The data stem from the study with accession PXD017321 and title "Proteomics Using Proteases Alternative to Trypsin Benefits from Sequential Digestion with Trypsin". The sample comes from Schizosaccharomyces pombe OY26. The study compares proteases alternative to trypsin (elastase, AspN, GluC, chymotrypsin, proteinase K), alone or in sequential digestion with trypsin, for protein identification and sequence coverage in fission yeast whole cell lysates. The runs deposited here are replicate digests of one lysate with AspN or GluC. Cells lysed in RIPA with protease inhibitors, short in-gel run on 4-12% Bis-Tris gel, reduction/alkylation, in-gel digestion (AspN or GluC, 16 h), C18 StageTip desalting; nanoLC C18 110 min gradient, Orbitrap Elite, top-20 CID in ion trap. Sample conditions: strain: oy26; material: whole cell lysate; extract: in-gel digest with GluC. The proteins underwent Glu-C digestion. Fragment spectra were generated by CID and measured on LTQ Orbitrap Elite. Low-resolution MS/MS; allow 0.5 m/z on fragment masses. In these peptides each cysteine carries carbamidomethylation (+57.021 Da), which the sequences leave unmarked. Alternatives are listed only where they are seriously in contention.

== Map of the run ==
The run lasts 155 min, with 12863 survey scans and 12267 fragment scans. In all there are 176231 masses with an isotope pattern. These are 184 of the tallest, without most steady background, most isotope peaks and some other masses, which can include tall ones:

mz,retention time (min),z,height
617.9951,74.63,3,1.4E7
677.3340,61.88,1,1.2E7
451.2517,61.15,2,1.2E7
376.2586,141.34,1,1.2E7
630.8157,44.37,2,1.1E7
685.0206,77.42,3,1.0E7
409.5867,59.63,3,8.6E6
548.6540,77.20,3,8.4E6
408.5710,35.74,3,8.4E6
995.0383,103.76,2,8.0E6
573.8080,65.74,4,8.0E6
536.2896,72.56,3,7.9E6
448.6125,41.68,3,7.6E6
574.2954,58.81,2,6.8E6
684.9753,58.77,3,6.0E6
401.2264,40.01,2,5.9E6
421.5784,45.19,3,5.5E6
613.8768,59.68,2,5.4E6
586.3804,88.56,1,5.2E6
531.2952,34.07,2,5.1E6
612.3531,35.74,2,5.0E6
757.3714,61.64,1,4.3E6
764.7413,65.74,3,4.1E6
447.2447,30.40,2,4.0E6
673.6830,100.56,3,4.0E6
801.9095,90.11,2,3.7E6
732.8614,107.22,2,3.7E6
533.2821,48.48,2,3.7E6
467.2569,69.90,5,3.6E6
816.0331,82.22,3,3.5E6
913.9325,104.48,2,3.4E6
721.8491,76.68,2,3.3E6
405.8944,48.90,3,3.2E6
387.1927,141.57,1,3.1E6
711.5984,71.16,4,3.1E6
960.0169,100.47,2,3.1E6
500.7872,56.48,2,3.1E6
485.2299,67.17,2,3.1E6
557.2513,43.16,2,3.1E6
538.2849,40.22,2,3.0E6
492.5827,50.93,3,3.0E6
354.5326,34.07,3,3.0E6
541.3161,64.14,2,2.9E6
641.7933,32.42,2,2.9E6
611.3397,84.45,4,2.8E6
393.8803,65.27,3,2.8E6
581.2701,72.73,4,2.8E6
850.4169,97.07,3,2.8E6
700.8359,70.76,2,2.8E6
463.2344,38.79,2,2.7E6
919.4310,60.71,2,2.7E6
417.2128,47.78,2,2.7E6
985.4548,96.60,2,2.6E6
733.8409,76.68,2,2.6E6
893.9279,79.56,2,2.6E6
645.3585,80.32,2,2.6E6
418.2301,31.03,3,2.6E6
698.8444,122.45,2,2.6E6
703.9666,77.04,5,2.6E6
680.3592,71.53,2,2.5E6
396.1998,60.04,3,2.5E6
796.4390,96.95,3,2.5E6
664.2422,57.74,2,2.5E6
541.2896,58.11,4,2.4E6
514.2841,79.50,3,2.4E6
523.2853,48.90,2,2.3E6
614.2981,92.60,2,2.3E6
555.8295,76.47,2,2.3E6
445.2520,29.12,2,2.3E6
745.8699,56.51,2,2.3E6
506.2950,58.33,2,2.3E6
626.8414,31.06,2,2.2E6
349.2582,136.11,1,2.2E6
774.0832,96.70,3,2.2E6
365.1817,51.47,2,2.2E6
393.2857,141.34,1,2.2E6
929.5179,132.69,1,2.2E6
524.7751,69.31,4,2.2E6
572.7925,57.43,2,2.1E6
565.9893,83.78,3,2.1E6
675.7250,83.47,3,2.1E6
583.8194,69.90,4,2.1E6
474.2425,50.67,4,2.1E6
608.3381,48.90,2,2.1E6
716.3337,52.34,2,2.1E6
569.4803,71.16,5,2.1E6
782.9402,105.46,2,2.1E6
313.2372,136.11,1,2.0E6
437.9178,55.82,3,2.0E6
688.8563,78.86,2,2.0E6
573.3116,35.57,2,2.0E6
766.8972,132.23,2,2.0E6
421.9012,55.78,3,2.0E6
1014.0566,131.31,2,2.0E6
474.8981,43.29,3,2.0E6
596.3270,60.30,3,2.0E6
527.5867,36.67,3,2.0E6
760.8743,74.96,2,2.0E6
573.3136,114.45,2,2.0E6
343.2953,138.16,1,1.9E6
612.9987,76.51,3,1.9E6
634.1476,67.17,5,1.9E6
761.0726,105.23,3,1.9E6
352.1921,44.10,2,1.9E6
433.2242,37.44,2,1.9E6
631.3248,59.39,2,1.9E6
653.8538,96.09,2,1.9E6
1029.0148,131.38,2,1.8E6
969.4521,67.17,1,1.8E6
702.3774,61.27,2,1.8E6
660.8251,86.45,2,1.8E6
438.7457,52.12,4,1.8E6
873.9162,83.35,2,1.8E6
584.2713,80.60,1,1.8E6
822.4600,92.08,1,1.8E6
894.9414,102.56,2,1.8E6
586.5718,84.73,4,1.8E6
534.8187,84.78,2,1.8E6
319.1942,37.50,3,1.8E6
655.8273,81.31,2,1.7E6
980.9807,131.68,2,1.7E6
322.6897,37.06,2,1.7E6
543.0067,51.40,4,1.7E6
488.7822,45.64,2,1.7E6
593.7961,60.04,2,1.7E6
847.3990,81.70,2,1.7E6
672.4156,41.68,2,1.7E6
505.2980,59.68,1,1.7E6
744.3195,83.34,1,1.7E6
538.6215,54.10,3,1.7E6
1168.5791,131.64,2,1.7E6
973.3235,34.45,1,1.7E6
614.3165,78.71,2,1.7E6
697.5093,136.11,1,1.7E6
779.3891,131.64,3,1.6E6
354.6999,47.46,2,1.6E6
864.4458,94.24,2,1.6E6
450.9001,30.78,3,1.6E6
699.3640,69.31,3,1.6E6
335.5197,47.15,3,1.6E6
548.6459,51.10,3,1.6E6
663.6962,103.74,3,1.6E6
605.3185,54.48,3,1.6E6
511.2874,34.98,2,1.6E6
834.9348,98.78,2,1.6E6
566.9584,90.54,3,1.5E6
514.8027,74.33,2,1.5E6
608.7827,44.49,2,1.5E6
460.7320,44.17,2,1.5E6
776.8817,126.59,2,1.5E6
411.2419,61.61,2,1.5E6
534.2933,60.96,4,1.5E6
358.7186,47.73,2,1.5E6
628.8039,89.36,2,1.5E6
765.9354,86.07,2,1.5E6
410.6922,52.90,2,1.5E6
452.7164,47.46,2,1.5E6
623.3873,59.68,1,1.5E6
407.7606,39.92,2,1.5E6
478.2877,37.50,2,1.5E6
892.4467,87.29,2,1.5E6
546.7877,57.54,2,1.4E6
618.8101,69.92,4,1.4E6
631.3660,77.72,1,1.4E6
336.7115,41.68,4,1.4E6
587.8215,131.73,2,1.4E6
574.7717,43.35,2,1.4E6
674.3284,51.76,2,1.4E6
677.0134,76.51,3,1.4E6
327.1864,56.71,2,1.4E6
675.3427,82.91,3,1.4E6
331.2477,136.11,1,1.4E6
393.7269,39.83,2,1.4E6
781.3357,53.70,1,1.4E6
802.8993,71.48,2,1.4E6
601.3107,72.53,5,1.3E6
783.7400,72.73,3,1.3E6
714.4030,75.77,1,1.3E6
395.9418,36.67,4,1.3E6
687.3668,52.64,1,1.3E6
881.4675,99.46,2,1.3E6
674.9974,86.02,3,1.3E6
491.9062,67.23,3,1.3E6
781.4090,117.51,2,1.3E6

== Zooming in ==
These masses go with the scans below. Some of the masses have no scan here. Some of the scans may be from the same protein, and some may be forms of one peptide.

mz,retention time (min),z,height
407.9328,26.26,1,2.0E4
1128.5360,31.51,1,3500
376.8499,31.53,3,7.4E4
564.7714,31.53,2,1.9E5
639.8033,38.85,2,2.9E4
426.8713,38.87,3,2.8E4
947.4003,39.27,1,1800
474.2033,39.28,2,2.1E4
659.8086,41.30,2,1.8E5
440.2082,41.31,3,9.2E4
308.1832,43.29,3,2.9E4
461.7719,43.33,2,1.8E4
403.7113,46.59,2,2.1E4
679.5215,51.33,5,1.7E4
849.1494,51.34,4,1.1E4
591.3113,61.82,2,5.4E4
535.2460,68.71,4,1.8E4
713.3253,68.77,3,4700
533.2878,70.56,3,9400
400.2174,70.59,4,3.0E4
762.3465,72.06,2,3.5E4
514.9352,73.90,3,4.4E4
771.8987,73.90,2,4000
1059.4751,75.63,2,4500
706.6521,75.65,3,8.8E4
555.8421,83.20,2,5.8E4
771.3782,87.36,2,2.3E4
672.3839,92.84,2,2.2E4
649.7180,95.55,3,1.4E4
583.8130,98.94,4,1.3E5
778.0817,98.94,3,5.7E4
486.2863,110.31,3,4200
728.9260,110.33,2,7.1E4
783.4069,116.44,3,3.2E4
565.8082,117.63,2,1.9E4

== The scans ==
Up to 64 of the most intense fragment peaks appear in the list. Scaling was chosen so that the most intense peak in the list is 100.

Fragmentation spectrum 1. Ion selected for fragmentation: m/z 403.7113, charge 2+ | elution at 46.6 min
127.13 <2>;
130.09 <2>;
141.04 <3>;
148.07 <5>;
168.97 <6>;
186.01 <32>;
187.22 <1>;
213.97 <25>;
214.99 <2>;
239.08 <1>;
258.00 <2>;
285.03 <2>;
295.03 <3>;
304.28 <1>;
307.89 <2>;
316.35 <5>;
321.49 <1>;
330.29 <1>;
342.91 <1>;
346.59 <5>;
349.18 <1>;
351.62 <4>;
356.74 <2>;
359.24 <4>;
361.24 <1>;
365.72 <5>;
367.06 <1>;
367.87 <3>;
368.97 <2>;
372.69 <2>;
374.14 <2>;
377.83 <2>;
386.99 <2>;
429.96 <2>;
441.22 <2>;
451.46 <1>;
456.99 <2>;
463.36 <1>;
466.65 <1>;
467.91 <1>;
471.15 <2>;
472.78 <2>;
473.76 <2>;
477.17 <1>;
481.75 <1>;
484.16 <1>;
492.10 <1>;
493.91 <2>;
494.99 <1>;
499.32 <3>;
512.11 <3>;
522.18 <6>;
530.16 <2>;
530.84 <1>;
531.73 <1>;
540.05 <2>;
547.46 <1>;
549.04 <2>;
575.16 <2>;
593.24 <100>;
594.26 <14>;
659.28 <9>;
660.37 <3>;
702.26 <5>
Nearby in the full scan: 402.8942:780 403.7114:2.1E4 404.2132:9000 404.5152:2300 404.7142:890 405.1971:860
Peptide matches:
1) NVARAFE [near certain]
From: GTP-binding protein rhb1 (rhb1, O94363)
Ions assigned: 148.07 (y(1)); 186.01 (a(2)); 213.97 (b(2)); 285.03 (b(3)); 295.03 (y(2)); 346.59 (y(6)^2); 512.11 (b(5)); 522.18 (y(4)); 575.16 (y(5)-H2O); 593.24 (y(5)); 594.26 (y(5)+i); 659.28 (b(6)); 660.37 (b(6)+i)

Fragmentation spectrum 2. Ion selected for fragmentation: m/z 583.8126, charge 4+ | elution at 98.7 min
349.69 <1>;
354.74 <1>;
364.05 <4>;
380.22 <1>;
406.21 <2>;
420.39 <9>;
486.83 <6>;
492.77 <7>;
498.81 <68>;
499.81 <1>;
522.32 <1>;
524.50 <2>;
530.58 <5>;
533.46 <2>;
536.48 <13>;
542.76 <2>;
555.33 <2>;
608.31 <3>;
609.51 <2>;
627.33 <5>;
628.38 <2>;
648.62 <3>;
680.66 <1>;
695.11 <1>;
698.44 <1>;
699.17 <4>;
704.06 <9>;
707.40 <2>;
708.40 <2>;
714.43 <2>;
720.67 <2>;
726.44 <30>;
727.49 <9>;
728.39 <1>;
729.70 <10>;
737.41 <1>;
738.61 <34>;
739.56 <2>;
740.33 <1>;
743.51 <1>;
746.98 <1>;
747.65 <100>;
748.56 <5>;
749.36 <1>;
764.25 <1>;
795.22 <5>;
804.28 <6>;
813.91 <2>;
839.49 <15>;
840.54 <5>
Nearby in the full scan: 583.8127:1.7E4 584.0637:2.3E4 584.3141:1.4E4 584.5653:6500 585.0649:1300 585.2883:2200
Peptide matches:
1) IHAASFVLPTFARDVVDKATSS [near certain]
From: Spermidine synthase (SPBC12C2.07c, Q09741)
Ions assigned: 420.39 (b(8)^2); 498.81 (y(14)^3); 536.48 (y(15)^3); 608.31 (y(6)); 627.33 (b(6)); 648.62 (y(12)^2); 699.17 (y(13)^2); 726.44 (b(7)); 727.49 (b(7)+i); 738.61 (y(14)-H2O^2); 747.65 (y(14)^2); 839.49 (b(8)); 840.54 (b(8)+i)

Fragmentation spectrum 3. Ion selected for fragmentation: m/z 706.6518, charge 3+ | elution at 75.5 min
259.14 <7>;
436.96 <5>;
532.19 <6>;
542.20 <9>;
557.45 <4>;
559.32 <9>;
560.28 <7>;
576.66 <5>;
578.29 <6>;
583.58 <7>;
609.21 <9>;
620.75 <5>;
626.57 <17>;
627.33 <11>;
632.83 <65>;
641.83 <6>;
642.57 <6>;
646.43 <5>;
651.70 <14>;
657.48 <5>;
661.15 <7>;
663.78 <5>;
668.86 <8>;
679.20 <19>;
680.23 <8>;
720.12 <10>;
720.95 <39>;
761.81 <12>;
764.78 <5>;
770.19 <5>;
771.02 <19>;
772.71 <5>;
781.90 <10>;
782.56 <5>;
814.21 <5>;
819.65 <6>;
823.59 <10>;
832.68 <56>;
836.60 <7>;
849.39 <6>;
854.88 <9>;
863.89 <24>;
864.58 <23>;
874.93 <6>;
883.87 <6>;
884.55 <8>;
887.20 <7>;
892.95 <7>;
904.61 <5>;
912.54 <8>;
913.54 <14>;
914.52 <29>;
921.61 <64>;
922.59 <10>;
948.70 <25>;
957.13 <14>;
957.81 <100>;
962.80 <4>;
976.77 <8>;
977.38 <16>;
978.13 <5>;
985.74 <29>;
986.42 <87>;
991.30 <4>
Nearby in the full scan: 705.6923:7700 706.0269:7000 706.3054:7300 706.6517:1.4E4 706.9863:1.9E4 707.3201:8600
Peptide matches:
1) GFSYTEANRDKGITWDEE [near certain]
From: Cytochrome c (cyc1, P00046)
Ions assigned: 259.14 (y(2)-H2O); 578.29 (y(4)); 626.57 (b(11)-H2O^2); 663.78 (b(12)^2); 679.20 (y(5)); 680.23 (y(5)+i); 761.81 (b(14)-H2O^2); 771.02 (b(14)^2); 781.90 (y(13)^2); 823.59 (y(14)-H2O^2); 832.68 (y(14)^2); 849.39 (y(7)); 854.88 (b(15)-H2O^2); 863.89 (b(15)^2); 912.54 (b(16)-H2O^2); 921.61 (b(16)^2); 957.81 (y(16)^2); 977.38 (y(8)); 986.42 (b(17)^2)

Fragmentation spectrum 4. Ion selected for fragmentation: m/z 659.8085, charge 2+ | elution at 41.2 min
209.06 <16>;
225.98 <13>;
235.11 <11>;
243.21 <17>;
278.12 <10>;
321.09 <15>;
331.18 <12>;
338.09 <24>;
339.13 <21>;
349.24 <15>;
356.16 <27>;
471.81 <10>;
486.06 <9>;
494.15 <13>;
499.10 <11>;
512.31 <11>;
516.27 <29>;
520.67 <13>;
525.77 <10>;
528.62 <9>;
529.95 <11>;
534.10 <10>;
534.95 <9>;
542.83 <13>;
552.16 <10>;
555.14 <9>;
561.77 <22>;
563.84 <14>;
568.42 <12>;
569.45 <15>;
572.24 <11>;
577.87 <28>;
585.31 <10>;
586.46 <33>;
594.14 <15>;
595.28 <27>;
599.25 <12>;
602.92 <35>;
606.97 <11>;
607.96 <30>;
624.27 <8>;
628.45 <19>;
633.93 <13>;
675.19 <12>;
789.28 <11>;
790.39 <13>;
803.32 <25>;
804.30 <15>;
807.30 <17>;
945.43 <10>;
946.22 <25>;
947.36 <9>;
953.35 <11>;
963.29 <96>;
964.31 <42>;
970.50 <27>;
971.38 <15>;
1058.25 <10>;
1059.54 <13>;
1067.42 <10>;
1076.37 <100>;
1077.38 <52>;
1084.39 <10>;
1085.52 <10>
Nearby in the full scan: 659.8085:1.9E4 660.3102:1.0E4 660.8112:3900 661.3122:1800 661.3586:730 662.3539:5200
Peptide matches:
1) NKLCKYYNSE [near certain]
From: Spermidine synthase (SPBC12C2.07c, Q09741)
Ions assigned: 225.98 (b(2)-NH3); 235.11 (y(2)); 243.21 (b(2)); 338.09 (b(3)-H2O); 349.24 (y(3)); 356.16 (b(3)); 494.15 (y(4)-H2O); 499.10 (b(4)-NH3); 512.31 (y(4)); 516.27 (b(4)); 586.46 (b(9)^2); 602.92 (y(9)^2); 675.19 (y(5)); 789.28 (b(6)-H2O); 790.39 (b(6)-NH3); 803.32 (y(6)); 804.30 (y(6)+i); 807.30 (b(6)); 953.35 (b(7)-NH3); 963.29 (y(7)); 964.31 (y(7)+i); 970.50 (b(7)); 971.38 (b(7)+i); 1067.42 (b(8)-NH3); 1076.37 (y(8)); 1077.38 (y(8)+i); 1084.39 (b(8))

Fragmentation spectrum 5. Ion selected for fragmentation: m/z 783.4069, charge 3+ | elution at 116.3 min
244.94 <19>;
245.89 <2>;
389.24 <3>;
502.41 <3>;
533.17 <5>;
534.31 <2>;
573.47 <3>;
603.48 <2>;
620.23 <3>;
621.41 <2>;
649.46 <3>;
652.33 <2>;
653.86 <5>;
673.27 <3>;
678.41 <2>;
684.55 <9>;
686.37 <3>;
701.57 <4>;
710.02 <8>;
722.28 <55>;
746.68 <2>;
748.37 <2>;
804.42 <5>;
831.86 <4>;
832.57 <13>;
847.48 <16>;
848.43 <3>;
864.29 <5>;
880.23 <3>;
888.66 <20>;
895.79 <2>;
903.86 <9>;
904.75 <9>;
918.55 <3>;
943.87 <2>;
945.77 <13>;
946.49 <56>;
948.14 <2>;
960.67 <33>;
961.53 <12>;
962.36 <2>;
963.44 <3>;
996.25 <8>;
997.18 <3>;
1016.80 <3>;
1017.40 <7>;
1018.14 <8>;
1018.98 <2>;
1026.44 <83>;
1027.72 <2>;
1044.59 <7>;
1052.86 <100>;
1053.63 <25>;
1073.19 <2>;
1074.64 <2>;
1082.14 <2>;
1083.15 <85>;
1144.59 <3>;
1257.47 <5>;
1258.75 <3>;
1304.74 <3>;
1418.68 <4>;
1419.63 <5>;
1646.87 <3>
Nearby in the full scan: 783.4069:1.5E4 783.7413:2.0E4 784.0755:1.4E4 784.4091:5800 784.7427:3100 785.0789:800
Peptide matches:
1) AILCDIDEDVIKVSKQYLPE [near certain]
From: Spermidine synthase (SPBC12C2.07c, Q09741)
Ions assigned: 244.94 (y(2)); 389.24 (y(6)^2); 620.23 (b(11)-H2O^2); 652.33 (y(11)^2); 684.55 (y(17)^3 or b(12)-H2O^2); 686.37 (b(6)); 710.02 (y(12)^2); 722.28 (y(18)^3); 831.86 (y(14)^2); 847.48 (y(7)-NH3); 848.43 (y(7)-NH3+i); 864.29 (y(7)); 888.66 (y(15)^2); 946.49 (y(16)^2); 963.44 (y(8)); 1026.44 (y(17)^2); 1052.86 (b(18)^2); 1144.59 (b(10)); 1257.47 (b(11)); 1418.68 (y(12))

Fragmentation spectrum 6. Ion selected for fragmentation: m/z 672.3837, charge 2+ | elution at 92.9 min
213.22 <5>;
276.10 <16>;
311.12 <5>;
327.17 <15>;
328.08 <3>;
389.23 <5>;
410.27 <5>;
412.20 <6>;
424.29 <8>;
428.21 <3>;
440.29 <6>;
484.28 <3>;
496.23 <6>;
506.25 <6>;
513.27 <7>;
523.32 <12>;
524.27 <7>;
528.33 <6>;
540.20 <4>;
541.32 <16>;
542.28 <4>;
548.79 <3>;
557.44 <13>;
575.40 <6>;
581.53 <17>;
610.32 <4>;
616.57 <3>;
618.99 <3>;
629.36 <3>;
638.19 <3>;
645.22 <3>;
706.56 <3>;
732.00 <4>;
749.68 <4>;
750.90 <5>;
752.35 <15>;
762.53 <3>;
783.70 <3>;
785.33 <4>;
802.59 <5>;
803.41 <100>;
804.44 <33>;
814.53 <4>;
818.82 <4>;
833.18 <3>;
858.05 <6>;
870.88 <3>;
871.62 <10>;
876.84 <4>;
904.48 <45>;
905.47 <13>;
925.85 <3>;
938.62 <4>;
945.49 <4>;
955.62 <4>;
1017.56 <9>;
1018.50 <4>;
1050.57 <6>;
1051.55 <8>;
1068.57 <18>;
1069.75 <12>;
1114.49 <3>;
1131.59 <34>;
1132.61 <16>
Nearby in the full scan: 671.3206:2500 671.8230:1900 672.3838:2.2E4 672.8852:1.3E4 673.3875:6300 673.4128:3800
Peptide matches:
1) IVNLTPMSVIKE [near certain]
From: Mitochondrial intermembrane space import and assembly protein 40 (mia40, P87059)
Ions assigned: 213.22 (b(2)); 276.10 (y(2)); 327.17 (b(3)); 389.23 (y(3)); 412.20 (a(4)); 440.29 (b(4)); 513.27 (a(5)); 523.32 (b(5)-H2O); 541.32 (b(5)); 542.28 (b(5)+i); 557.44 (y(10)-H2O^2 or y(5)-H2O); 575.40 (y(5)); 752.35 (b(7)-NH3); 785.33 (y(7)-H2O); 803.41 (y(7)); 804.44 (y(7)+i); 904.48 (y(8)); 905.47 (y(8)+i); 955.62 (b(9)); 1017.56 (y(9)); 1018.50 (y(9)+i); 1050.57 (b(10)-H2O); 1051.55 (b(10)-NH3); 1068.57 (b(10)); 1069.75 (b(10)+i); 1114.49 (y(10)-NH3); 1131.59 (y(10)); 1132.61 (y(10)+i)

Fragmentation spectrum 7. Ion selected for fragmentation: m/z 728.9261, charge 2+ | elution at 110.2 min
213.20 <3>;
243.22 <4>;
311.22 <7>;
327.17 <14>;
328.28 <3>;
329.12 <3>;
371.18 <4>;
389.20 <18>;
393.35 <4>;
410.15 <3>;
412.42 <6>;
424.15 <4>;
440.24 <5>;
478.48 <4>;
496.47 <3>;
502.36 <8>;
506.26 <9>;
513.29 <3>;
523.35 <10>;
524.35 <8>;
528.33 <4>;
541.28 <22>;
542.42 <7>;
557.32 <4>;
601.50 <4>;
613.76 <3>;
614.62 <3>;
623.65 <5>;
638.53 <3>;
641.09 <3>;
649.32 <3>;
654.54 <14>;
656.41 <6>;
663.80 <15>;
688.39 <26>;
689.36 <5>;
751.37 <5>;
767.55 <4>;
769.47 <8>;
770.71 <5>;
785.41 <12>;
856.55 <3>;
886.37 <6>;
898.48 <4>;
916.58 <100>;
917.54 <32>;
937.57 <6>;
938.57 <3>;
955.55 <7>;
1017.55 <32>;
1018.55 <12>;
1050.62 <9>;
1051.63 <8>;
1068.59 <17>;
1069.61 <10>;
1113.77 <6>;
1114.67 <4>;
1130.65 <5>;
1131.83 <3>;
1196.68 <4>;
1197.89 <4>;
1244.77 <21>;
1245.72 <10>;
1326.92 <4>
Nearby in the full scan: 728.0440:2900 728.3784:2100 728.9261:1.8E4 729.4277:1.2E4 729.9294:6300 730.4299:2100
Compared with scan 6, the neutral mass is about 113.08 Da heavier. Shared peaks include scan 6's b(2), b(3), b(4), b(5), b(9) and b(10). Moved by the same mass: that scan's y(2) to 389.20 (y(3) here), y(3) to 502.36 (y(4) here), y(5) to 688.39 (y(6) here), y(7) to 916.58 (y(8) here), y(8) to 1017.55 (y(9) here).
Peptide matches:
1) IVNLTPMSVIKEI [near certain]
From: Mitochondrial intermembrane space import and assembly protein 40 (mia40, P87059)
Ions assigned: 213.20 (b(2)); 243.22 (y(2)-H2O); 327.17 (b(3)); 371.18 (y(3)-H2O); 389.20 (y(3)); 412.42 (a(4)); 440.24 (b(4)); 502.36 (y(4)); 513.29 (a(5)); 523.35 (b(5)-H2O); 541.28 (b(5)); 542.42 (b(5)+i); 601.50 (y(5)); 654.54 (b(12)-H2O^2); 688.39 (y(6)); 689.36 (y(6)+i); 751.37 (b(7)-H2O); 769.47 (b(7)); 856.55 (b(8)); 898.48 (y(8)-H2O); 916.58 (y(8)); 917.54 (y(8)+i); 937.57 (b(9)-H2O); 955.55 (b(9)); 1017.55 (y(9)); 1018.55 (y(9)+i); 1050.62 (b(10)-H2O); 1068.59 (b(10)); 1069.61 (b(10)+i); 1130.65 (y(10)); 1131.83 (y(10)+i); 1196.68 (b(11)); 1244.77 (y(11)); 1245.72 (y(11)+i)

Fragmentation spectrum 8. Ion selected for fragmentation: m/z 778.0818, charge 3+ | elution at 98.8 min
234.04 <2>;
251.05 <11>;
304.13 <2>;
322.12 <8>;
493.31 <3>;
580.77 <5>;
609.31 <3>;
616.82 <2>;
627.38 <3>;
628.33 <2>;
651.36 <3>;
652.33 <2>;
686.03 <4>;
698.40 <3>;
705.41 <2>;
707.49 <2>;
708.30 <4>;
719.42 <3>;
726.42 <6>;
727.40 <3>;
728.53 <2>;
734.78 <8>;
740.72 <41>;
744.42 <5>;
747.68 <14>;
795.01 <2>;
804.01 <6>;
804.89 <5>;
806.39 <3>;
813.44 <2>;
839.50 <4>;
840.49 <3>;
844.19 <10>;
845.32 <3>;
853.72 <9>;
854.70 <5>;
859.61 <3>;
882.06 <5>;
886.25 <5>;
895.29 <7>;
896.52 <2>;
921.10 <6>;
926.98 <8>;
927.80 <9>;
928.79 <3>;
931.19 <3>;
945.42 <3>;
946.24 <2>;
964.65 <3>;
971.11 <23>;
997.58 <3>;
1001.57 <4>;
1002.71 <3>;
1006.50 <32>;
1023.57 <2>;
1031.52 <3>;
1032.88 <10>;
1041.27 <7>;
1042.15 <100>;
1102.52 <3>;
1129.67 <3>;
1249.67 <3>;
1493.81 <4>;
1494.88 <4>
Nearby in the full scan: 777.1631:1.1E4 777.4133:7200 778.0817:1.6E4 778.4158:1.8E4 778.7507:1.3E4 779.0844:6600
Same neutral mass as scan 2, in a different charge state and at about the same time. Shared peaks include that scan's b(6), b(7), b(8) and y(14)^2.
Peptide matches:
1) IHAASFVLPTFARDVVDKATSS [near certain]
From: Spermidine synthase (SPBC12C2.07c, Q09741)
Ions assigned: 251.05 (b(2)); 304.13 (b(3)-H2O); 322.12 (b(3)); 493.31 (y(5)); 609.31 (b(6)-H2O); 627.38 (b(6)); 726.42 (b(7)); 727.40 (b(7)+i); 740.72 (y(21)^3); 747.68 (y(14)^2); 804.01 (y(15)^2); 806.39 (y(8)); 813.44 (b(15)^2); 839.50 (b(8)); 844.19 (y(16)-H2O^2); 853.72 (y(16)^2); 926.98 (y(17)^2); 1006.50 (y(19)^2); 1032.88 (y(20)-H2O^2 or y(20)-NH3^2); 1493.81 (y(14)); 1494.88 (y(14)+i)

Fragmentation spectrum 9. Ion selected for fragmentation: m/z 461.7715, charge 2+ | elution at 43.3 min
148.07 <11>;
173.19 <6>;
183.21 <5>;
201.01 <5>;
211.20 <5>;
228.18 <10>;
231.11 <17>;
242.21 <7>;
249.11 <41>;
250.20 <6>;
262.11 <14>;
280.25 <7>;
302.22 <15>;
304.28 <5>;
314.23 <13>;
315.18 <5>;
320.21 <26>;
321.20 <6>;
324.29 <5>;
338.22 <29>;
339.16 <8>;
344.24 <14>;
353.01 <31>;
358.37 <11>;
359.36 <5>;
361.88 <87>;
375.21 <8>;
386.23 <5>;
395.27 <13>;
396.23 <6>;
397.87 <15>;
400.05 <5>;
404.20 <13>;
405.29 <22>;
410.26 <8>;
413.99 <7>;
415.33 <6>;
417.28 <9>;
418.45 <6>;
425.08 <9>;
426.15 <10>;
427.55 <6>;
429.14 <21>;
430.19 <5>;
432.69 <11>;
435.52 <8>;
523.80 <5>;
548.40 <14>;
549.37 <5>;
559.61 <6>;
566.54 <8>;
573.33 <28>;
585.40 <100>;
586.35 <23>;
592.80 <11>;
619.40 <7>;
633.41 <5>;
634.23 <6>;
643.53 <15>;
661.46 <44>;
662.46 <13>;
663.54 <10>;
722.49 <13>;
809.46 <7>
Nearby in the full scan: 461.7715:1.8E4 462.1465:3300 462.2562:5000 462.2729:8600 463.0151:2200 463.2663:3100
Peptide matches:
1) LSHPLIKD [near certain]
From: Spermidine synthase (SPBC12C2.07c, Q09741)
Ions assigned: 173.19 (a(2)); 183.21 (b(2)-H2O); 262.11 (y(2)); 320.21 (b(3)-H2O); 338.22 (b(3)); 361.88 (y(6)^2); 375.21 (y(3)); 395.27 (b(7)^2); 405.29 (y(7)^2); 417.28 (b(4)-H2O); 548.40 (b(5)); 549.37 (b(5)+i); 585.40 (y(5)); 586.35 (y(5)+i); 633.41 (a(6)); 643.53 (b(6)-H2O); 661.46 (b(6)); 662.46 (b(6)+i); 722.49 (y(6)); 809.46 (y(7))

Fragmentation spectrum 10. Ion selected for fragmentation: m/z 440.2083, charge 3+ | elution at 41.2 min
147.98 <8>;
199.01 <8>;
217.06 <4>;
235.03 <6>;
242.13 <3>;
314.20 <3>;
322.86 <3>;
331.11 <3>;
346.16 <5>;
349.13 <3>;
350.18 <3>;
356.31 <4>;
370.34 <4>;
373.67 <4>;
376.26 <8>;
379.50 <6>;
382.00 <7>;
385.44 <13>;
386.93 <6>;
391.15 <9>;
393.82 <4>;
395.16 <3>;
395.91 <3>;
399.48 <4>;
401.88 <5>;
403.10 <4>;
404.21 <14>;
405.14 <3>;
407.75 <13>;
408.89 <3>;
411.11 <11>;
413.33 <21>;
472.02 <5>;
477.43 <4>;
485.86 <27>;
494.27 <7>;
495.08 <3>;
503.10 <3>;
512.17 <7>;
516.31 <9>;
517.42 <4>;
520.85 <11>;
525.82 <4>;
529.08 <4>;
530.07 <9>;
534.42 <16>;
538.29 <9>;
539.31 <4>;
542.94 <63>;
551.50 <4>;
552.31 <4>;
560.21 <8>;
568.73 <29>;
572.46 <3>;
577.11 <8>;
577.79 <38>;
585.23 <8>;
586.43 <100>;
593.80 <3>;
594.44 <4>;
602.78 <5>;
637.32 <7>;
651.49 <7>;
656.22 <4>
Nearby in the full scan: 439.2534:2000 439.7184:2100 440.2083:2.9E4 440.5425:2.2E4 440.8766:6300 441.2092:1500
Same neutral mass as scan 4, in a different charge state and at about the same time. Shared peaks include scan 4's b(3), b(4), b(9)^2, y(2), y(3) and y(4).
Peptide matches:
1) NKLCKYYNSE [near certain]
From: Spermidine synthase (SPBC12C2.07c, Q09741)
Ions assigned: 147.98 (y(1)); 235.03 (y(2)); 349.13 (y(3)); 356.31 (b(3)); 404.21 (b(6)^2); 485.86 (b(7)^2); 512.17 (y(4)); 516.31 (b(4)); 542.94 (b(8)^2); 586.43 (b(9)^2)

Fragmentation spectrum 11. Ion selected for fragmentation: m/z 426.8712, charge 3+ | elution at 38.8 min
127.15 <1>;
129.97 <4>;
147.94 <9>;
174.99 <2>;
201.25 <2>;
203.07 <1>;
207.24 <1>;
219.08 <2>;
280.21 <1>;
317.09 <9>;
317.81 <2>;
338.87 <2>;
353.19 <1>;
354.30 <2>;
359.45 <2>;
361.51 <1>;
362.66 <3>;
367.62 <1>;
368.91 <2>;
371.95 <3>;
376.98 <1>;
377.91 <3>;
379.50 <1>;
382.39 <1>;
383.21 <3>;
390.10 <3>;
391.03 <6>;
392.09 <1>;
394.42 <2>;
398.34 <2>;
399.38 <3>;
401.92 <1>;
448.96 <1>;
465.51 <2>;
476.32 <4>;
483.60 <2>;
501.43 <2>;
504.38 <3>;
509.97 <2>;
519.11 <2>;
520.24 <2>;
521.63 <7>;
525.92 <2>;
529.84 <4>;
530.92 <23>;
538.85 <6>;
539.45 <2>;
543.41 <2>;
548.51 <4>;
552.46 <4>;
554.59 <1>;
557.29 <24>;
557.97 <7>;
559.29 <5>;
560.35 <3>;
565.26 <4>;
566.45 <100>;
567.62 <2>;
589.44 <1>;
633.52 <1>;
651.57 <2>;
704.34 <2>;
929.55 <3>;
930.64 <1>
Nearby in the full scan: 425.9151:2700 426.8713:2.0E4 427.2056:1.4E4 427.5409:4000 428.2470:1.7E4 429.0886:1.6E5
Peptide matches:
1) AMSRKLDEEAE [very likely]
From: 25S rRNA (cytosine-C(5))-methyltransferase nop2 (nop2, O94268)
Ions assigned: 129.97 (y(1)-H2O); 147.94 (y(1)); 530.92 (b(9)^2); 538.85 (y(9)^2); 557.29 (b(10)-H2O^2 or b(5)-NH3); 566.45 (b(10)^2)

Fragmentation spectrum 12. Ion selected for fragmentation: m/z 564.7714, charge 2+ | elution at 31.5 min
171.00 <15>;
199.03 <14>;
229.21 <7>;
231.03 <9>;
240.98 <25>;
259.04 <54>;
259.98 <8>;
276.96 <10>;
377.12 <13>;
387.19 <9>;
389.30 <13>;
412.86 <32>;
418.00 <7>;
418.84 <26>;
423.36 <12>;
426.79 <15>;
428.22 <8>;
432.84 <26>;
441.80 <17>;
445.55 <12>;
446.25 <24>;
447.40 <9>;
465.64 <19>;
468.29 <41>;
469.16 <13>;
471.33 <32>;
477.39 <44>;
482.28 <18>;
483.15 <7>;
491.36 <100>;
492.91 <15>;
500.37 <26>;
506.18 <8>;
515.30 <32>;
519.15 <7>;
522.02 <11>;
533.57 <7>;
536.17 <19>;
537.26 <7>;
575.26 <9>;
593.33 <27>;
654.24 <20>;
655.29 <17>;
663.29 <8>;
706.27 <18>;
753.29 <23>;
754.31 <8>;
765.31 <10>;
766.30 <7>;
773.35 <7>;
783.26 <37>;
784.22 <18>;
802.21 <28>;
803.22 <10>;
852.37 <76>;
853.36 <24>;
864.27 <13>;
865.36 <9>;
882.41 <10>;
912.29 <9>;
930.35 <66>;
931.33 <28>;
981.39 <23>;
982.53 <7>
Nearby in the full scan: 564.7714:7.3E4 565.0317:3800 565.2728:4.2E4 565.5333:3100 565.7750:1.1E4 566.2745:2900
Peptide matches:
1) VVKHECVEE [near certain]
From: Spermidine synthase (SPBC12C2.07c, Q09741)
Ions assigned: 171.00 (a(2)); 199.03 (b(2)); 259.04 (y(2)-H2O); 276.96 (y(2)); 446.25 (b(4)-H2O); 447.40 (b(4)-H2O+i); 465.64 (y(7)^2); 491.36 (b(8)^2); 515.30 (y(8)^2); 519.15 (y(4)-NH3); 536.17 (y(4)); 537.26 (y(4)+i); 575.26 (b(5)-H2O); 593.33 (b(5)); 753.29 (b(6)); 754.31 (b(6)+i); 802.21 (y(6)); 803.22 (y(6)+i); 852.37 (b(7)); 853.36 (b(7)+i); 912.29 (y(7)-H2O); 930.35 (y(7)); 931.33 (y(7)+i); 981.39 (b(8)); 982.53 (b(8)+i)

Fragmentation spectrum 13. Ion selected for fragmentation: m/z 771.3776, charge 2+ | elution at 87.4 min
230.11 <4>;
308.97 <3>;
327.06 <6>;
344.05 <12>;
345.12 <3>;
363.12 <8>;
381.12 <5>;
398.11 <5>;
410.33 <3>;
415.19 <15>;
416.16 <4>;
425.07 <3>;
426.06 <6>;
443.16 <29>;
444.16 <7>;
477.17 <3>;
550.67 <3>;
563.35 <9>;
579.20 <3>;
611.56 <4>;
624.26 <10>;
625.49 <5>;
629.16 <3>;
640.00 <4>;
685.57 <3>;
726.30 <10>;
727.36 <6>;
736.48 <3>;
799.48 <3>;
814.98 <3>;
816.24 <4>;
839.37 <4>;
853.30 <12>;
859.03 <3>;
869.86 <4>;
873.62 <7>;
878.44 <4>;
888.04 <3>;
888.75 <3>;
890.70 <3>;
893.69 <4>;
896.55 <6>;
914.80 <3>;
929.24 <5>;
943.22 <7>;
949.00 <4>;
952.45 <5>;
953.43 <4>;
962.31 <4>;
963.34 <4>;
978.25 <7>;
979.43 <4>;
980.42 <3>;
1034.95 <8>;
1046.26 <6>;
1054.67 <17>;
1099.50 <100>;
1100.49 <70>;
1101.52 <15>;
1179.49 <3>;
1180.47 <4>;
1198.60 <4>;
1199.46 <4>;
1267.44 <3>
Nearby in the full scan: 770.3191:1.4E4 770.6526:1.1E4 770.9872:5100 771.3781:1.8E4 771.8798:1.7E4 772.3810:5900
Peptide matches:
1) DNNVPYLYTVSKE [near certain]
From: H/ACA ribonucleoprotein complex subunit nhp2 (nhp2, Q9P7H0)
Ions assigned: 230.11 (b(2)); 327.06 (b(3)-NH3); 344.05 (b(3)); 363.12 (y(3)); 415.19 (a(4)); 425.07 (b(4)-H2O); 426.06 (b(4)-NH3); 443.16 (b(4)); 563.35 (y(5)); 726.30 (y(6)); 727.36 (y(6)+i); 816.24 (b(7)); 839.37 (y(7)); 962.31 (b(8)-NH3); 979.43 (b(8)); 980.42 (b(8)+i); 1099.50 (y(9)); 1100.49 (y(9)+i); 1179.49 (b(10)); 1198.60 (y(10))

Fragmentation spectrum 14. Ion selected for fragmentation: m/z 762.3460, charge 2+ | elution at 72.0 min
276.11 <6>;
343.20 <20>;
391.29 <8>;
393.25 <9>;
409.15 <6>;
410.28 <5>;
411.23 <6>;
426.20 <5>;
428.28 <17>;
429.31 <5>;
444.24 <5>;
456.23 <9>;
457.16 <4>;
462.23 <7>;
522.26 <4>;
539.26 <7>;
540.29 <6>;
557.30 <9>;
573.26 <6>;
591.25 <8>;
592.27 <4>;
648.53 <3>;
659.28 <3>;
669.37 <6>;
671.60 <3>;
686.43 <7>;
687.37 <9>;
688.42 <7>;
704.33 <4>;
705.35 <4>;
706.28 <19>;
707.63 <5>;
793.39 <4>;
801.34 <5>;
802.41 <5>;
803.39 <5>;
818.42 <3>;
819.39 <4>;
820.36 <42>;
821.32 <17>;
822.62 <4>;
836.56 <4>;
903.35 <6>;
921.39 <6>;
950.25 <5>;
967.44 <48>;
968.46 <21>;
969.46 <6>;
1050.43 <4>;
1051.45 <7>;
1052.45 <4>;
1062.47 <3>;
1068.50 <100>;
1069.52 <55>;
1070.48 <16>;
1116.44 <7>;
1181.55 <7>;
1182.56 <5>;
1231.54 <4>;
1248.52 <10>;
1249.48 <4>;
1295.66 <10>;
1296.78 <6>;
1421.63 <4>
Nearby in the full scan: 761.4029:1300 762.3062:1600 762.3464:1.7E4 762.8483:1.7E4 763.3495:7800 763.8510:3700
Peptide matches:
1) IDNITFNDEADKE [near certain]
From: 25S rRNA (cytosine-C(5))-methyltransferase nop2 (nop2, O94268)
Ions assigned: 276.11 (y(2)); 343.20 (b(3)); 391.29 (y(3)); 428.28 (a(4)); 444.24 (y(4)-H2O); 456.23 (b(4)); 457.16 (b(4)+i); 462.23 (y(4)); 539.26 (b(5)-H2O); 557.30 (b(5)); 573.26 (y(5)-H2O); 591.25 (y(5)); 592.27 (y(5)+i); 686.43 (b(6)-H2O); 687.37 (b(6)-NH3); 704.33 (b(6)); 706.28 (y(6)); 801.34 (b(7)-NH3); 802.41 (y(7)-H2O); 803.39 (y(7)-NH3); 818.42 (b(7)); 820.36 (y(7)); 821.32 (y(7)+i); 967.44 (y(8)); 968.46 (y(8)+i); 1050.43 (y(9)-H2O); 1051.45 (y(9)-NH3); 1052.45 (y(9)-NH3+i); 1062.47 (b(9)); 1068.50 (y(9)); 1069.52 (y(9)+i); 1116.44 (b(10)-NH3); 1181.55 (y(10)); 1182.56 (y(10)+i); 1231.54 (b(11)-NH3); 1248.52 (b(11)); 1249.48 (b(11)+i); 1295.66 (y(11)); 1296.78 (y(11)+i)

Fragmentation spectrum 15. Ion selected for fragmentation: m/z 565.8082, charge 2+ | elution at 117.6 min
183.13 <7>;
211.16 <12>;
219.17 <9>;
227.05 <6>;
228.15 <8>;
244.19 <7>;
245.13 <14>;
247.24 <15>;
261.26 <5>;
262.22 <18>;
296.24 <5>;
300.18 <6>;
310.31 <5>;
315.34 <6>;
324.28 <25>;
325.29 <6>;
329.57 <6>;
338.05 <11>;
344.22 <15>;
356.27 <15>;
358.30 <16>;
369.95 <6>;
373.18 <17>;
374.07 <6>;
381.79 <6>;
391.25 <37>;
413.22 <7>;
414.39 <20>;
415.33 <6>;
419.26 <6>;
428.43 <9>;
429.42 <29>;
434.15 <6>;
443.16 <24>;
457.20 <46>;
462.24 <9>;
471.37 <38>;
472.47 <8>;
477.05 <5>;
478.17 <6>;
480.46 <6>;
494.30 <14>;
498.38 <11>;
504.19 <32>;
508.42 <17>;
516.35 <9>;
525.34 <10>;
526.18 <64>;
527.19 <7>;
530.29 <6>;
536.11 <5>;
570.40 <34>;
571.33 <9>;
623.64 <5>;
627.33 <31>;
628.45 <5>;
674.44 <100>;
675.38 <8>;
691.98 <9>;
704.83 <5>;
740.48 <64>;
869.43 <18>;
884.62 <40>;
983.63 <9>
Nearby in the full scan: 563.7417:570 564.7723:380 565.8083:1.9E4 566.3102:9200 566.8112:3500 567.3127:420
Peptide matches:
1) FVPLIGLENE [near certain]
From: Aspartyl aminopeptidase 1 (ape4, O36014)
Ions assigned: 219.17 (a(2)); 244.19 (y(2)-H2O); 245.13 (y(2)-NH3); 247.24 (b(2)); 262.22 (y(2)); 344.22 (b(3)); 373.18 (y(3)-H2O); 391.25 (y(3)); 429.42 (a(4)); 457.20 (b(4)); 504.19 (y(4)); 570.40 (b(5)); 571.33 (b(5)+i); 627.33 (b(6)); 628.45 (b(6)+i); 674.44 (y(6)); 675.38 (y(6)+i); 740.48 (b(7)); 869.43 (b(8)); 884.62 (y(8)); 983.63 (y(9) or b(9))

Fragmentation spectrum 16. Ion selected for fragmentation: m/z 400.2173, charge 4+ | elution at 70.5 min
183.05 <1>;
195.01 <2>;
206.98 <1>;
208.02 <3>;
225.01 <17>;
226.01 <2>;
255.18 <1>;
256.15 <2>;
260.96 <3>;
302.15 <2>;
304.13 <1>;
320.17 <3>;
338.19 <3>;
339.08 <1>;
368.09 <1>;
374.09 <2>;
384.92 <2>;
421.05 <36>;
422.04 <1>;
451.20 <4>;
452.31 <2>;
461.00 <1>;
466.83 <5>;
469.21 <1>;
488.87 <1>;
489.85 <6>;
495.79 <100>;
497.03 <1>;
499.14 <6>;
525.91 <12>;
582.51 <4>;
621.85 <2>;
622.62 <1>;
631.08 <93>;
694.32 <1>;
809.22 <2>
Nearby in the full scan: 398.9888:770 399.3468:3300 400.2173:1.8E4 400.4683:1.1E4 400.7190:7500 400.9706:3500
Peptide matches:
1) LSHPLIKDGWFRE [near certain]
From: Spermidine synthase (SPBC12C2.07c, Q09741)
Ions assigned: 320.17 (b(3)-H2O); 338.19 (b(3)); 421.05 (y(10)^3); 451.20 (y(3)); 466.83 (y(11)^3); 495.79 (y(12)^3); 525.91 (y(8)^2); 582.51 (y(9)^2); 631.08 (y(10)^2)

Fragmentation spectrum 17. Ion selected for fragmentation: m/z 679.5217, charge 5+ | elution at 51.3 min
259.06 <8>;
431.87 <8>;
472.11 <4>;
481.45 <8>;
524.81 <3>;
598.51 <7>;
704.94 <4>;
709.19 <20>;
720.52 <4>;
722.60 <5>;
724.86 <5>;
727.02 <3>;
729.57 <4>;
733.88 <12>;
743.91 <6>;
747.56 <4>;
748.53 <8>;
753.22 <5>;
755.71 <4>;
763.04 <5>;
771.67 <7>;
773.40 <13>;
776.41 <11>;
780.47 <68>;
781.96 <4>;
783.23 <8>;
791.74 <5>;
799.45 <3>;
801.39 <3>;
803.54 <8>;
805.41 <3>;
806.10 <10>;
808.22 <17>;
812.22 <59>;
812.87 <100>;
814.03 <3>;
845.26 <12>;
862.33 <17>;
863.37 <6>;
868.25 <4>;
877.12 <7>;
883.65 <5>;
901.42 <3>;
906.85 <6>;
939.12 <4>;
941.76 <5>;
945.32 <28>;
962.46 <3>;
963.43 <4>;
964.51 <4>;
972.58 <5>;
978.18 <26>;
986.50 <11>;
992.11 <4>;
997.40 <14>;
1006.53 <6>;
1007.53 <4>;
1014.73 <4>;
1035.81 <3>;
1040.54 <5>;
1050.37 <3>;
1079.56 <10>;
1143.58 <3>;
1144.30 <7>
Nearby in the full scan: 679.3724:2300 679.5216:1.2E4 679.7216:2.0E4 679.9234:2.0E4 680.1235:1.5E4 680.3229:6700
Peptide matches:
1) TEKTADTDVSSTEPVKRQKTADVNDDVGEEE [very likely]
From: General transcriptional corepressor ssn6 (ssn6, O60184)
Ions assigned: 259.06 (y(2)-H2O); 845.26 (b(8)-NH3 or b(16)^2); 862.33 (b(8)); 863.37 (b(8)+i); 978.18 (b(27)^3); 1079.56 (y(19)^2)

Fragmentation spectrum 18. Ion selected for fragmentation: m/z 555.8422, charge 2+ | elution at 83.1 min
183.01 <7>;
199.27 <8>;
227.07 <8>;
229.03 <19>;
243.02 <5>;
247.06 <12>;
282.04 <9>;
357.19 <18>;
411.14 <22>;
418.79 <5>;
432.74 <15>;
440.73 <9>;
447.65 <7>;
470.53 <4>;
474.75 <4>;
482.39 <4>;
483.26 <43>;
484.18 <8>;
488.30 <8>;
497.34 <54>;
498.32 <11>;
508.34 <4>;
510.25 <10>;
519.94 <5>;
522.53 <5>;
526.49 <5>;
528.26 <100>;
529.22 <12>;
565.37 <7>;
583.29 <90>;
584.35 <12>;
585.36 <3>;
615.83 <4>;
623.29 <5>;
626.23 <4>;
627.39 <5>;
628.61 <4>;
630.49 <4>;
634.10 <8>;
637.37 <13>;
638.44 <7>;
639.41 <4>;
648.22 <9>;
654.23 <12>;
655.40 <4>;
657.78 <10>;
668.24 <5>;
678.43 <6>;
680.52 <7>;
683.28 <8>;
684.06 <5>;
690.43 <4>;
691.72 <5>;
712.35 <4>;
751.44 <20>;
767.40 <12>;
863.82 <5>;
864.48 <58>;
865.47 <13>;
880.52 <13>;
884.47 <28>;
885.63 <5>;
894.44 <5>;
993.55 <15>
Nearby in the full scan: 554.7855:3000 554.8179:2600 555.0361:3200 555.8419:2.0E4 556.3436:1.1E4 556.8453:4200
Peptide matches:
1) IIKEVPALEV [near certain]
From: H/ACA ribonucleoprotein complex subunit nhp2 (nhp2, Q9P7H0)
Ions assigned: 199.27 (a(2)); 227.07 (b(2)); 229.03 (y(2)-H2O); 247.06 (y(2)); 432.74 (b(8)^2); 497.34 (b(9)^2); 510.25 (y(5)-H2O); 528.26 (y(5)); 529.22 (y(5)+i); 565.37 (b(5)-H2O); 583.29 (b(5)); 584.35 (b(5)+i); 627.39 (y(6)); 680.52 (b(6)); 751.44 (b(7)); 864.48 (b(8)); 865.47 (b(8)+i); 884.47 (y(8)); 885.63 (y(8)+i); 993.55 (b(9))

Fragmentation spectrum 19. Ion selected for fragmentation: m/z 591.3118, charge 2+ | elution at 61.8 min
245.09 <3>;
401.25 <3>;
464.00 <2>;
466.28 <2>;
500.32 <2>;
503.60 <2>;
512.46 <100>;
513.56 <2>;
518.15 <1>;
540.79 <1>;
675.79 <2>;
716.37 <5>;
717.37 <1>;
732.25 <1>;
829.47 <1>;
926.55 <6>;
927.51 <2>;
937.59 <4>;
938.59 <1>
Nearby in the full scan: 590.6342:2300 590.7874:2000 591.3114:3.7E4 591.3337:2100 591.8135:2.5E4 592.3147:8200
Peptide matches:
1) TGPPIESVRPE [near certain]
From: Transcription elongation factor spt6 (spt6, Q09915)
Ions assigned: 245.09 (y(2)); 401.25 (y(3)); 466.28 (b(5)); 500.32 (y(4)); 512.46 (y(9)^2); 716.37 (y(6)); 717.37 (y(6)+i); 926.55 (y(8)); 927.51 (y(8)+i); 937.59 (b(9)); 938.59 (b(9)+i)

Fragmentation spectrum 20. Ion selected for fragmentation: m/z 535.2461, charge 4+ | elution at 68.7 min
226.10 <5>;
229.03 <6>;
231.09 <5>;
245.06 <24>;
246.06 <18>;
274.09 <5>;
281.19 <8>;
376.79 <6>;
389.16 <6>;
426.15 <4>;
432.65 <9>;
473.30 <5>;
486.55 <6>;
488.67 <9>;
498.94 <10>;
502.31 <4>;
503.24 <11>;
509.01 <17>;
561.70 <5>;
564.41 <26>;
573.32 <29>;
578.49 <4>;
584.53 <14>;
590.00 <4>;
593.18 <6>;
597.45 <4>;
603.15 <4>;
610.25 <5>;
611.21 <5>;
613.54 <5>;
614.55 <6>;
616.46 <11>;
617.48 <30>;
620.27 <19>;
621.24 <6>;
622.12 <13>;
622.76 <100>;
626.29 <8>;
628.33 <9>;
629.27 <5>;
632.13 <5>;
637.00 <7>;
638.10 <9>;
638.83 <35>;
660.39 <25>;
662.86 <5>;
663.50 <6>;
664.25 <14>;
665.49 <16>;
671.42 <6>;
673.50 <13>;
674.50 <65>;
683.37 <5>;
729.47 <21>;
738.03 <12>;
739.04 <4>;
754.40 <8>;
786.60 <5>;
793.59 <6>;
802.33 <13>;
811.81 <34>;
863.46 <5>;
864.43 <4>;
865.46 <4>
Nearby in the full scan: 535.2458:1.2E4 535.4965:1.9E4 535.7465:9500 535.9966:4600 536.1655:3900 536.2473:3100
Peptide matches:
1) CLDKFQAMQACFQKHPE [near certain]
From: Mitochondrial intermembrane space import and assembly protein 40 (mia40, P87059)
Ions assigned: 245.06 (y(2)); 274.09 (b(2)); 389.16 (b(3)); 488.67 (b(8)-H2O^2); 509.01 (y(8)^2); 561.70 (b(9)^2); 620.27 (y(5)-H2O); 622.76 (y(15)^3); 638.10 (y(5) or y(10)^2); 664.25 (b(5)); 738.03 (y(12)^2); 802.33 (y(13)-H2O^2); 811.81 (y(13)^2); 863.46 (b(7))

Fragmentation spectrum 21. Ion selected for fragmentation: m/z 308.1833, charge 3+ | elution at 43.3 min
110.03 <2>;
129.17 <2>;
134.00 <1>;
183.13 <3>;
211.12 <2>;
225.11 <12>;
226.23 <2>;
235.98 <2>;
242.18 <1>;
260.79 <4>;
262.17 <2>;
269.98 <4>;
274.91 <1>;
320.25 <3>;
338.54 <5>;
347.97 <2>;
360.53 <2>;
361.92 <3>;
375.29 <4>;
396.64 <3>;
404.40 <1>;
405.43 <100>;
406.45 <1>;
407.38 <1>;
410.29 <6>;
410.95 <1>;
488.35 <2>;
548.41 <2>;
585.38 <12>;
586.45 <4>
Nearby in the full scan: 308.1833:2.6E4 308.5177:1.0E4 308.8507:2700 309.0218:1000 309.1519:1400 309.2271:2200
Same neutral mass as scan 9, at another charge and at about the same time. Shared peaks include that scan's y(2), y(3), y(5), y(6)^2 and y(7)^2.
Peptide matches:
1) LSHPLIKD [near certain]
From: Spermidine synthase (SPBC12C2.07c, Q09741)
Ions assigned: 183.13 (b(2)-H2O); 262.17 (y(2)); 320.25 (b(3)-H2O); 361.92 (y(6)^2); 375.29 (y(3)); 405.43 (y(7)^2); 488.35 (y(4)); 585.38 (y(5)); 586.45 (y(5)+i)

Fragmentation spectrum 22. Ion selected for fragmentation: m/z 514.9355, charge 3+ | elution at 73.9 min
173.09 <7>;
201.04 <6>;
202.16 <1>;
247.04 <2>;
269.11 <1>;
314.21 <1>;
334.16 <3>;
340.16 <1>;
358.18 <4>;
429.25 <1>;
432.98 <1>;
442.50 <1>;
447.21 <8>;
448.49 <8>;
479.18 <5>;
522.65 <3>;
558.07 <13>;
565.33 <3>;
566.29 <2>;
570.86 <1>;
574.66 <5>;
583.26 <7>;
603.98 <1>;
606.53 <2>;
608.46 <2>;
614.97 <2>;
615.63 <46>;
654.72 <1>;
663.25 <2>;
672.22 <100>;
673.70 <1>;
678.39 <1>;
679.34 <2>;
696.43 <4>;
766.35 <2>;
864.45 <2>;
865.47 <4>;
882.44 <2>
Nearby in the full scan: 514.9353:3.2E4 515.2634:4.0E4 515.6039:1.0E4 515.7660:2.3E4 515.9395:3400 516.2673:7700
Peptide matches:
1) SLIDASGNPKFIGSH [very likely]
From: Diphosphomevalonate decarboxylase (mvd1, O13963)
Ions assigned: 173.09 (a(2)); 201.04 (b(2)); 448.49 (y(13)^3); 522.65 (y(10)^2); 558.07 (y(11)^2); 615.63 (y(12)^2); 672.22 (y(13)^2); 882.44 (y(8)-NH3)

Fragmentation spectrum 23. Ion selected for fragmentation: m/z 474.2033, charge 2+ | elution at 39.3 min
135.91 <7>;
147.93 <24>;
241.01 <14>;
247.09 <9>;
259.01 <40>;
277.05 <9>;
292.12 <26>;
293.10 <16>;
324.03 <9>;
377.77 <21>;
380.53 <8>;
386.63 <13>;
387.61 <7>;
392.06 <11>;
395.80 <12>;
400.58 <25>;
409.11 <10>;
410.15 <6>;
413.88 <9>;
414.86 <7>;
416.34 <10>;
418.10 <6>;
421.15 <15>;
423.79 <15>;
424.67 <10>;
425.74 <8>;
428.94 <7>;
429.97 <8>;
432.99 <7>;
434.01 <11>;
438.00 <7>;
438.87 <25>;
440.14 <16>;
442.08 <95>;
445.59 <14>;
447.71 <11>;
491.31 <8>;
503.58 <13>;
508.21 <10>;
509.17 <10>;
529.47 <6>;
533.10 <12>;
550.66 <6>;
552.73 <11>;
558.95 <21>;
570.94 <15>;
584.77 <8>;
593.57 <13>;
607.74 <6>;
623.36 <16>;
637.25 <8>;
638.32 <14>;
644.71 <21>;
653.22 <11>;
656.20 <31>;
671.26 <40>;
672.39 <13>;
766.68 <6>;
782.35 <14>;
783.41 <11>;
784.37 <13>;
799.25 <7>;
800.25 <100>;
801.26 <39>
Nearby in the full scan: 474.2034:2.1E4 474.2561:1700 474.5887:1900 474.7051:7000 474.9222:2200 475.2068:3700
Peptide matches:
1) YKESYEE [near certain]
From: H/ACA ribonucleoprotein complex subunit nhp2 (nhp2, Q9P7H0)
Ions assigned: 147.93 (y(1)); 259.01 (y(2)-H2O); 277.05 (y(2)); 292.12 (b(2)); 421.15 (b(3)); 440.14 (y(3)); 508.21 (b(4)); 653.22 (b(5)-H2O); 656.20 (y(5)); 671.26 (b(5)); 672.39 (b(5)+i); 782.35 (b(6)-H2O); 784.37 (y(6)); 800.25 (b(6)); 801.26 (b(6)+i)

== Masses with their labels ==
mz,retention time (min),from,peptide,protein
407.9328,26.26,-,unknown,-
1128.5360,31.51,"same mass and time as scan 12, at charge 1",VVKHECVEE,SPBC12C2.07c
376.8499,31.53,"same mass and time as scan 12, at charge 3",VVKHECVEE,SPBC12C2.07c
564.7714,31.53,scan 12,VVKHECVEE,SPBC12C2.07c
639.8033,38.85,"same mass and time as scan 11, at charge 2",AMSRKLDEEAE,nop2
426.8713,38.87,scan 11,AMSRKLDEEAE,nop2
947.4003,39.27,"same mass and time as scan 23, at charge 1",YKESYEE,nhp2
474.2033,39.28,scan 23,YKESYEE,nhp2
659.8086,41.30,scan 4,NKLCKYYNSE,SPBC12C2.07c
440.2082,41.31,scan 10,NKLCKYYNSE,SPBC12C2.07c
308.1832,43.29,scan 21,LSHPLIKD,SPBC12C2.07c
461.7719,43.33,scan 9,LSHPLIKD,SPBC12C2.07c
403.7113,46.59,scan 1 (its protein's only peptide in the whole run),NVARAFE,rhb1 (rests on one peptide)
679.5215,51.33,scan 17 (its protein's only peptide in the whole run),TEKTADTDVSSTEPVKRQKTADVNDDVGEEE,ssn6 (rests on one peptide)
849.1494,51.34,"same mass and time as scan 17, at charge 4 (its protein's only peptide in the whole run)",TEKTADTDVSSTEPVKRQKTADVNDDVGEEE,ssn6 (rests on one peptide)
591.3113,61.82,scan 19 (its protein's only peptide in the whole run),TGPPIESVRPE,spt6 (rests on one peptide)
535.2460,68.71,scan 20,CLDKFQAMQACFQKHPE,mia40
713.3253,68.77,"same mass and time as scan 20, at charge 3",CLDKFQAMQACFQKHPE,mia40
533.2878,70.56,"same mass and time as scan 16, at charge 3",LSHPLIKDGWFRE,SPBC12C2.07c
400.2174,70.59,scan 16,LSHPLIKDGWFRE,SPBC12C2.07c
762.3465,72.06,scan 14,IDNITFNDEADKE,nop2
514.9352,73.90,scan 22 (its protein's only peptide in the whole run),SLIDASGNPKFIGSH,mvd1 (rests on one peptide)
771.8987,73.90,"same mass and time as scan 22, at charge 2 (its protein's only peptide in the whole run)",SLIDASGNPKFIGSH,mvd1 (rests on one peptide)
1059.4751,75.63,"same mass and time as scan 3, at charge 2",GFSYTEANRDKGITWDEE,cyc1
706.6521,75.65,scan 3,GFSYTEANRDKGITWDEE,cyc1
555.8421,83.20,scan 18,IIKEVPALEV,nhp2
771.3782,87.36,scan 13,DNNVPYLYTVSKE,nhp2
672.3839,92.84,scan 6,IVNLTPMSVIKE,mia40
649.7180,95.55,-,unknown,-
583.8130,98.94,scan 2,IHAASFVLPTFARDVVDKATSS,SPBC12C2.07c
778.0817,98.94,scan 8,IHAASFVLPTFARDVVDKATSS,SPBC12C2.07c
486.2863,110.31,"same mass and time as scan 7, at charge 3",IVNLTPMSVIKEI,mia40
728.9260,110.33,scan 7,IVNLTPMSVIKEI,mia40
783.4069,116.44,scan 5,AILCDIDEDVIKVSKQYLPE,SPBC12C2.07c
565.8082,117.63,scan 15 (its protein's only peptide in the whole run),FVPLIGLENE,ape4 (rests on one peptide)

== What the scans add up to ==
- Scans 2, 4, 5, 8, 9, 10, 12, 16 and 21: 6 peptides of Spermidine synthase (SPBC12C2.07c, Q09741). These scans cover residues 6-18, 106-134 and 267-298 of its 298 residues.
- Scans 6, 7 and 20: 3 peptides of Mitochondrial intermembrane space import and assembly protein 40 (mia40, P87059). These scans cover residues 233-249 and 301-313 of its 313 residues.
- Scans 11 and 14: 2 peptides of 25S rRNA (cytosine-C(5))-methyltransferase nop2 (nop2, O94268). These scans cover residues 140-150 and 574-586 of its 608 residues.
- Scans 13, 18 and 23: 3 peptides of H/ACA ribonucleoprotein complex subunit nhp2 (nhp2, Q9P7H0). These scans cover residues 94-106 and 138-154 of its 154 residues.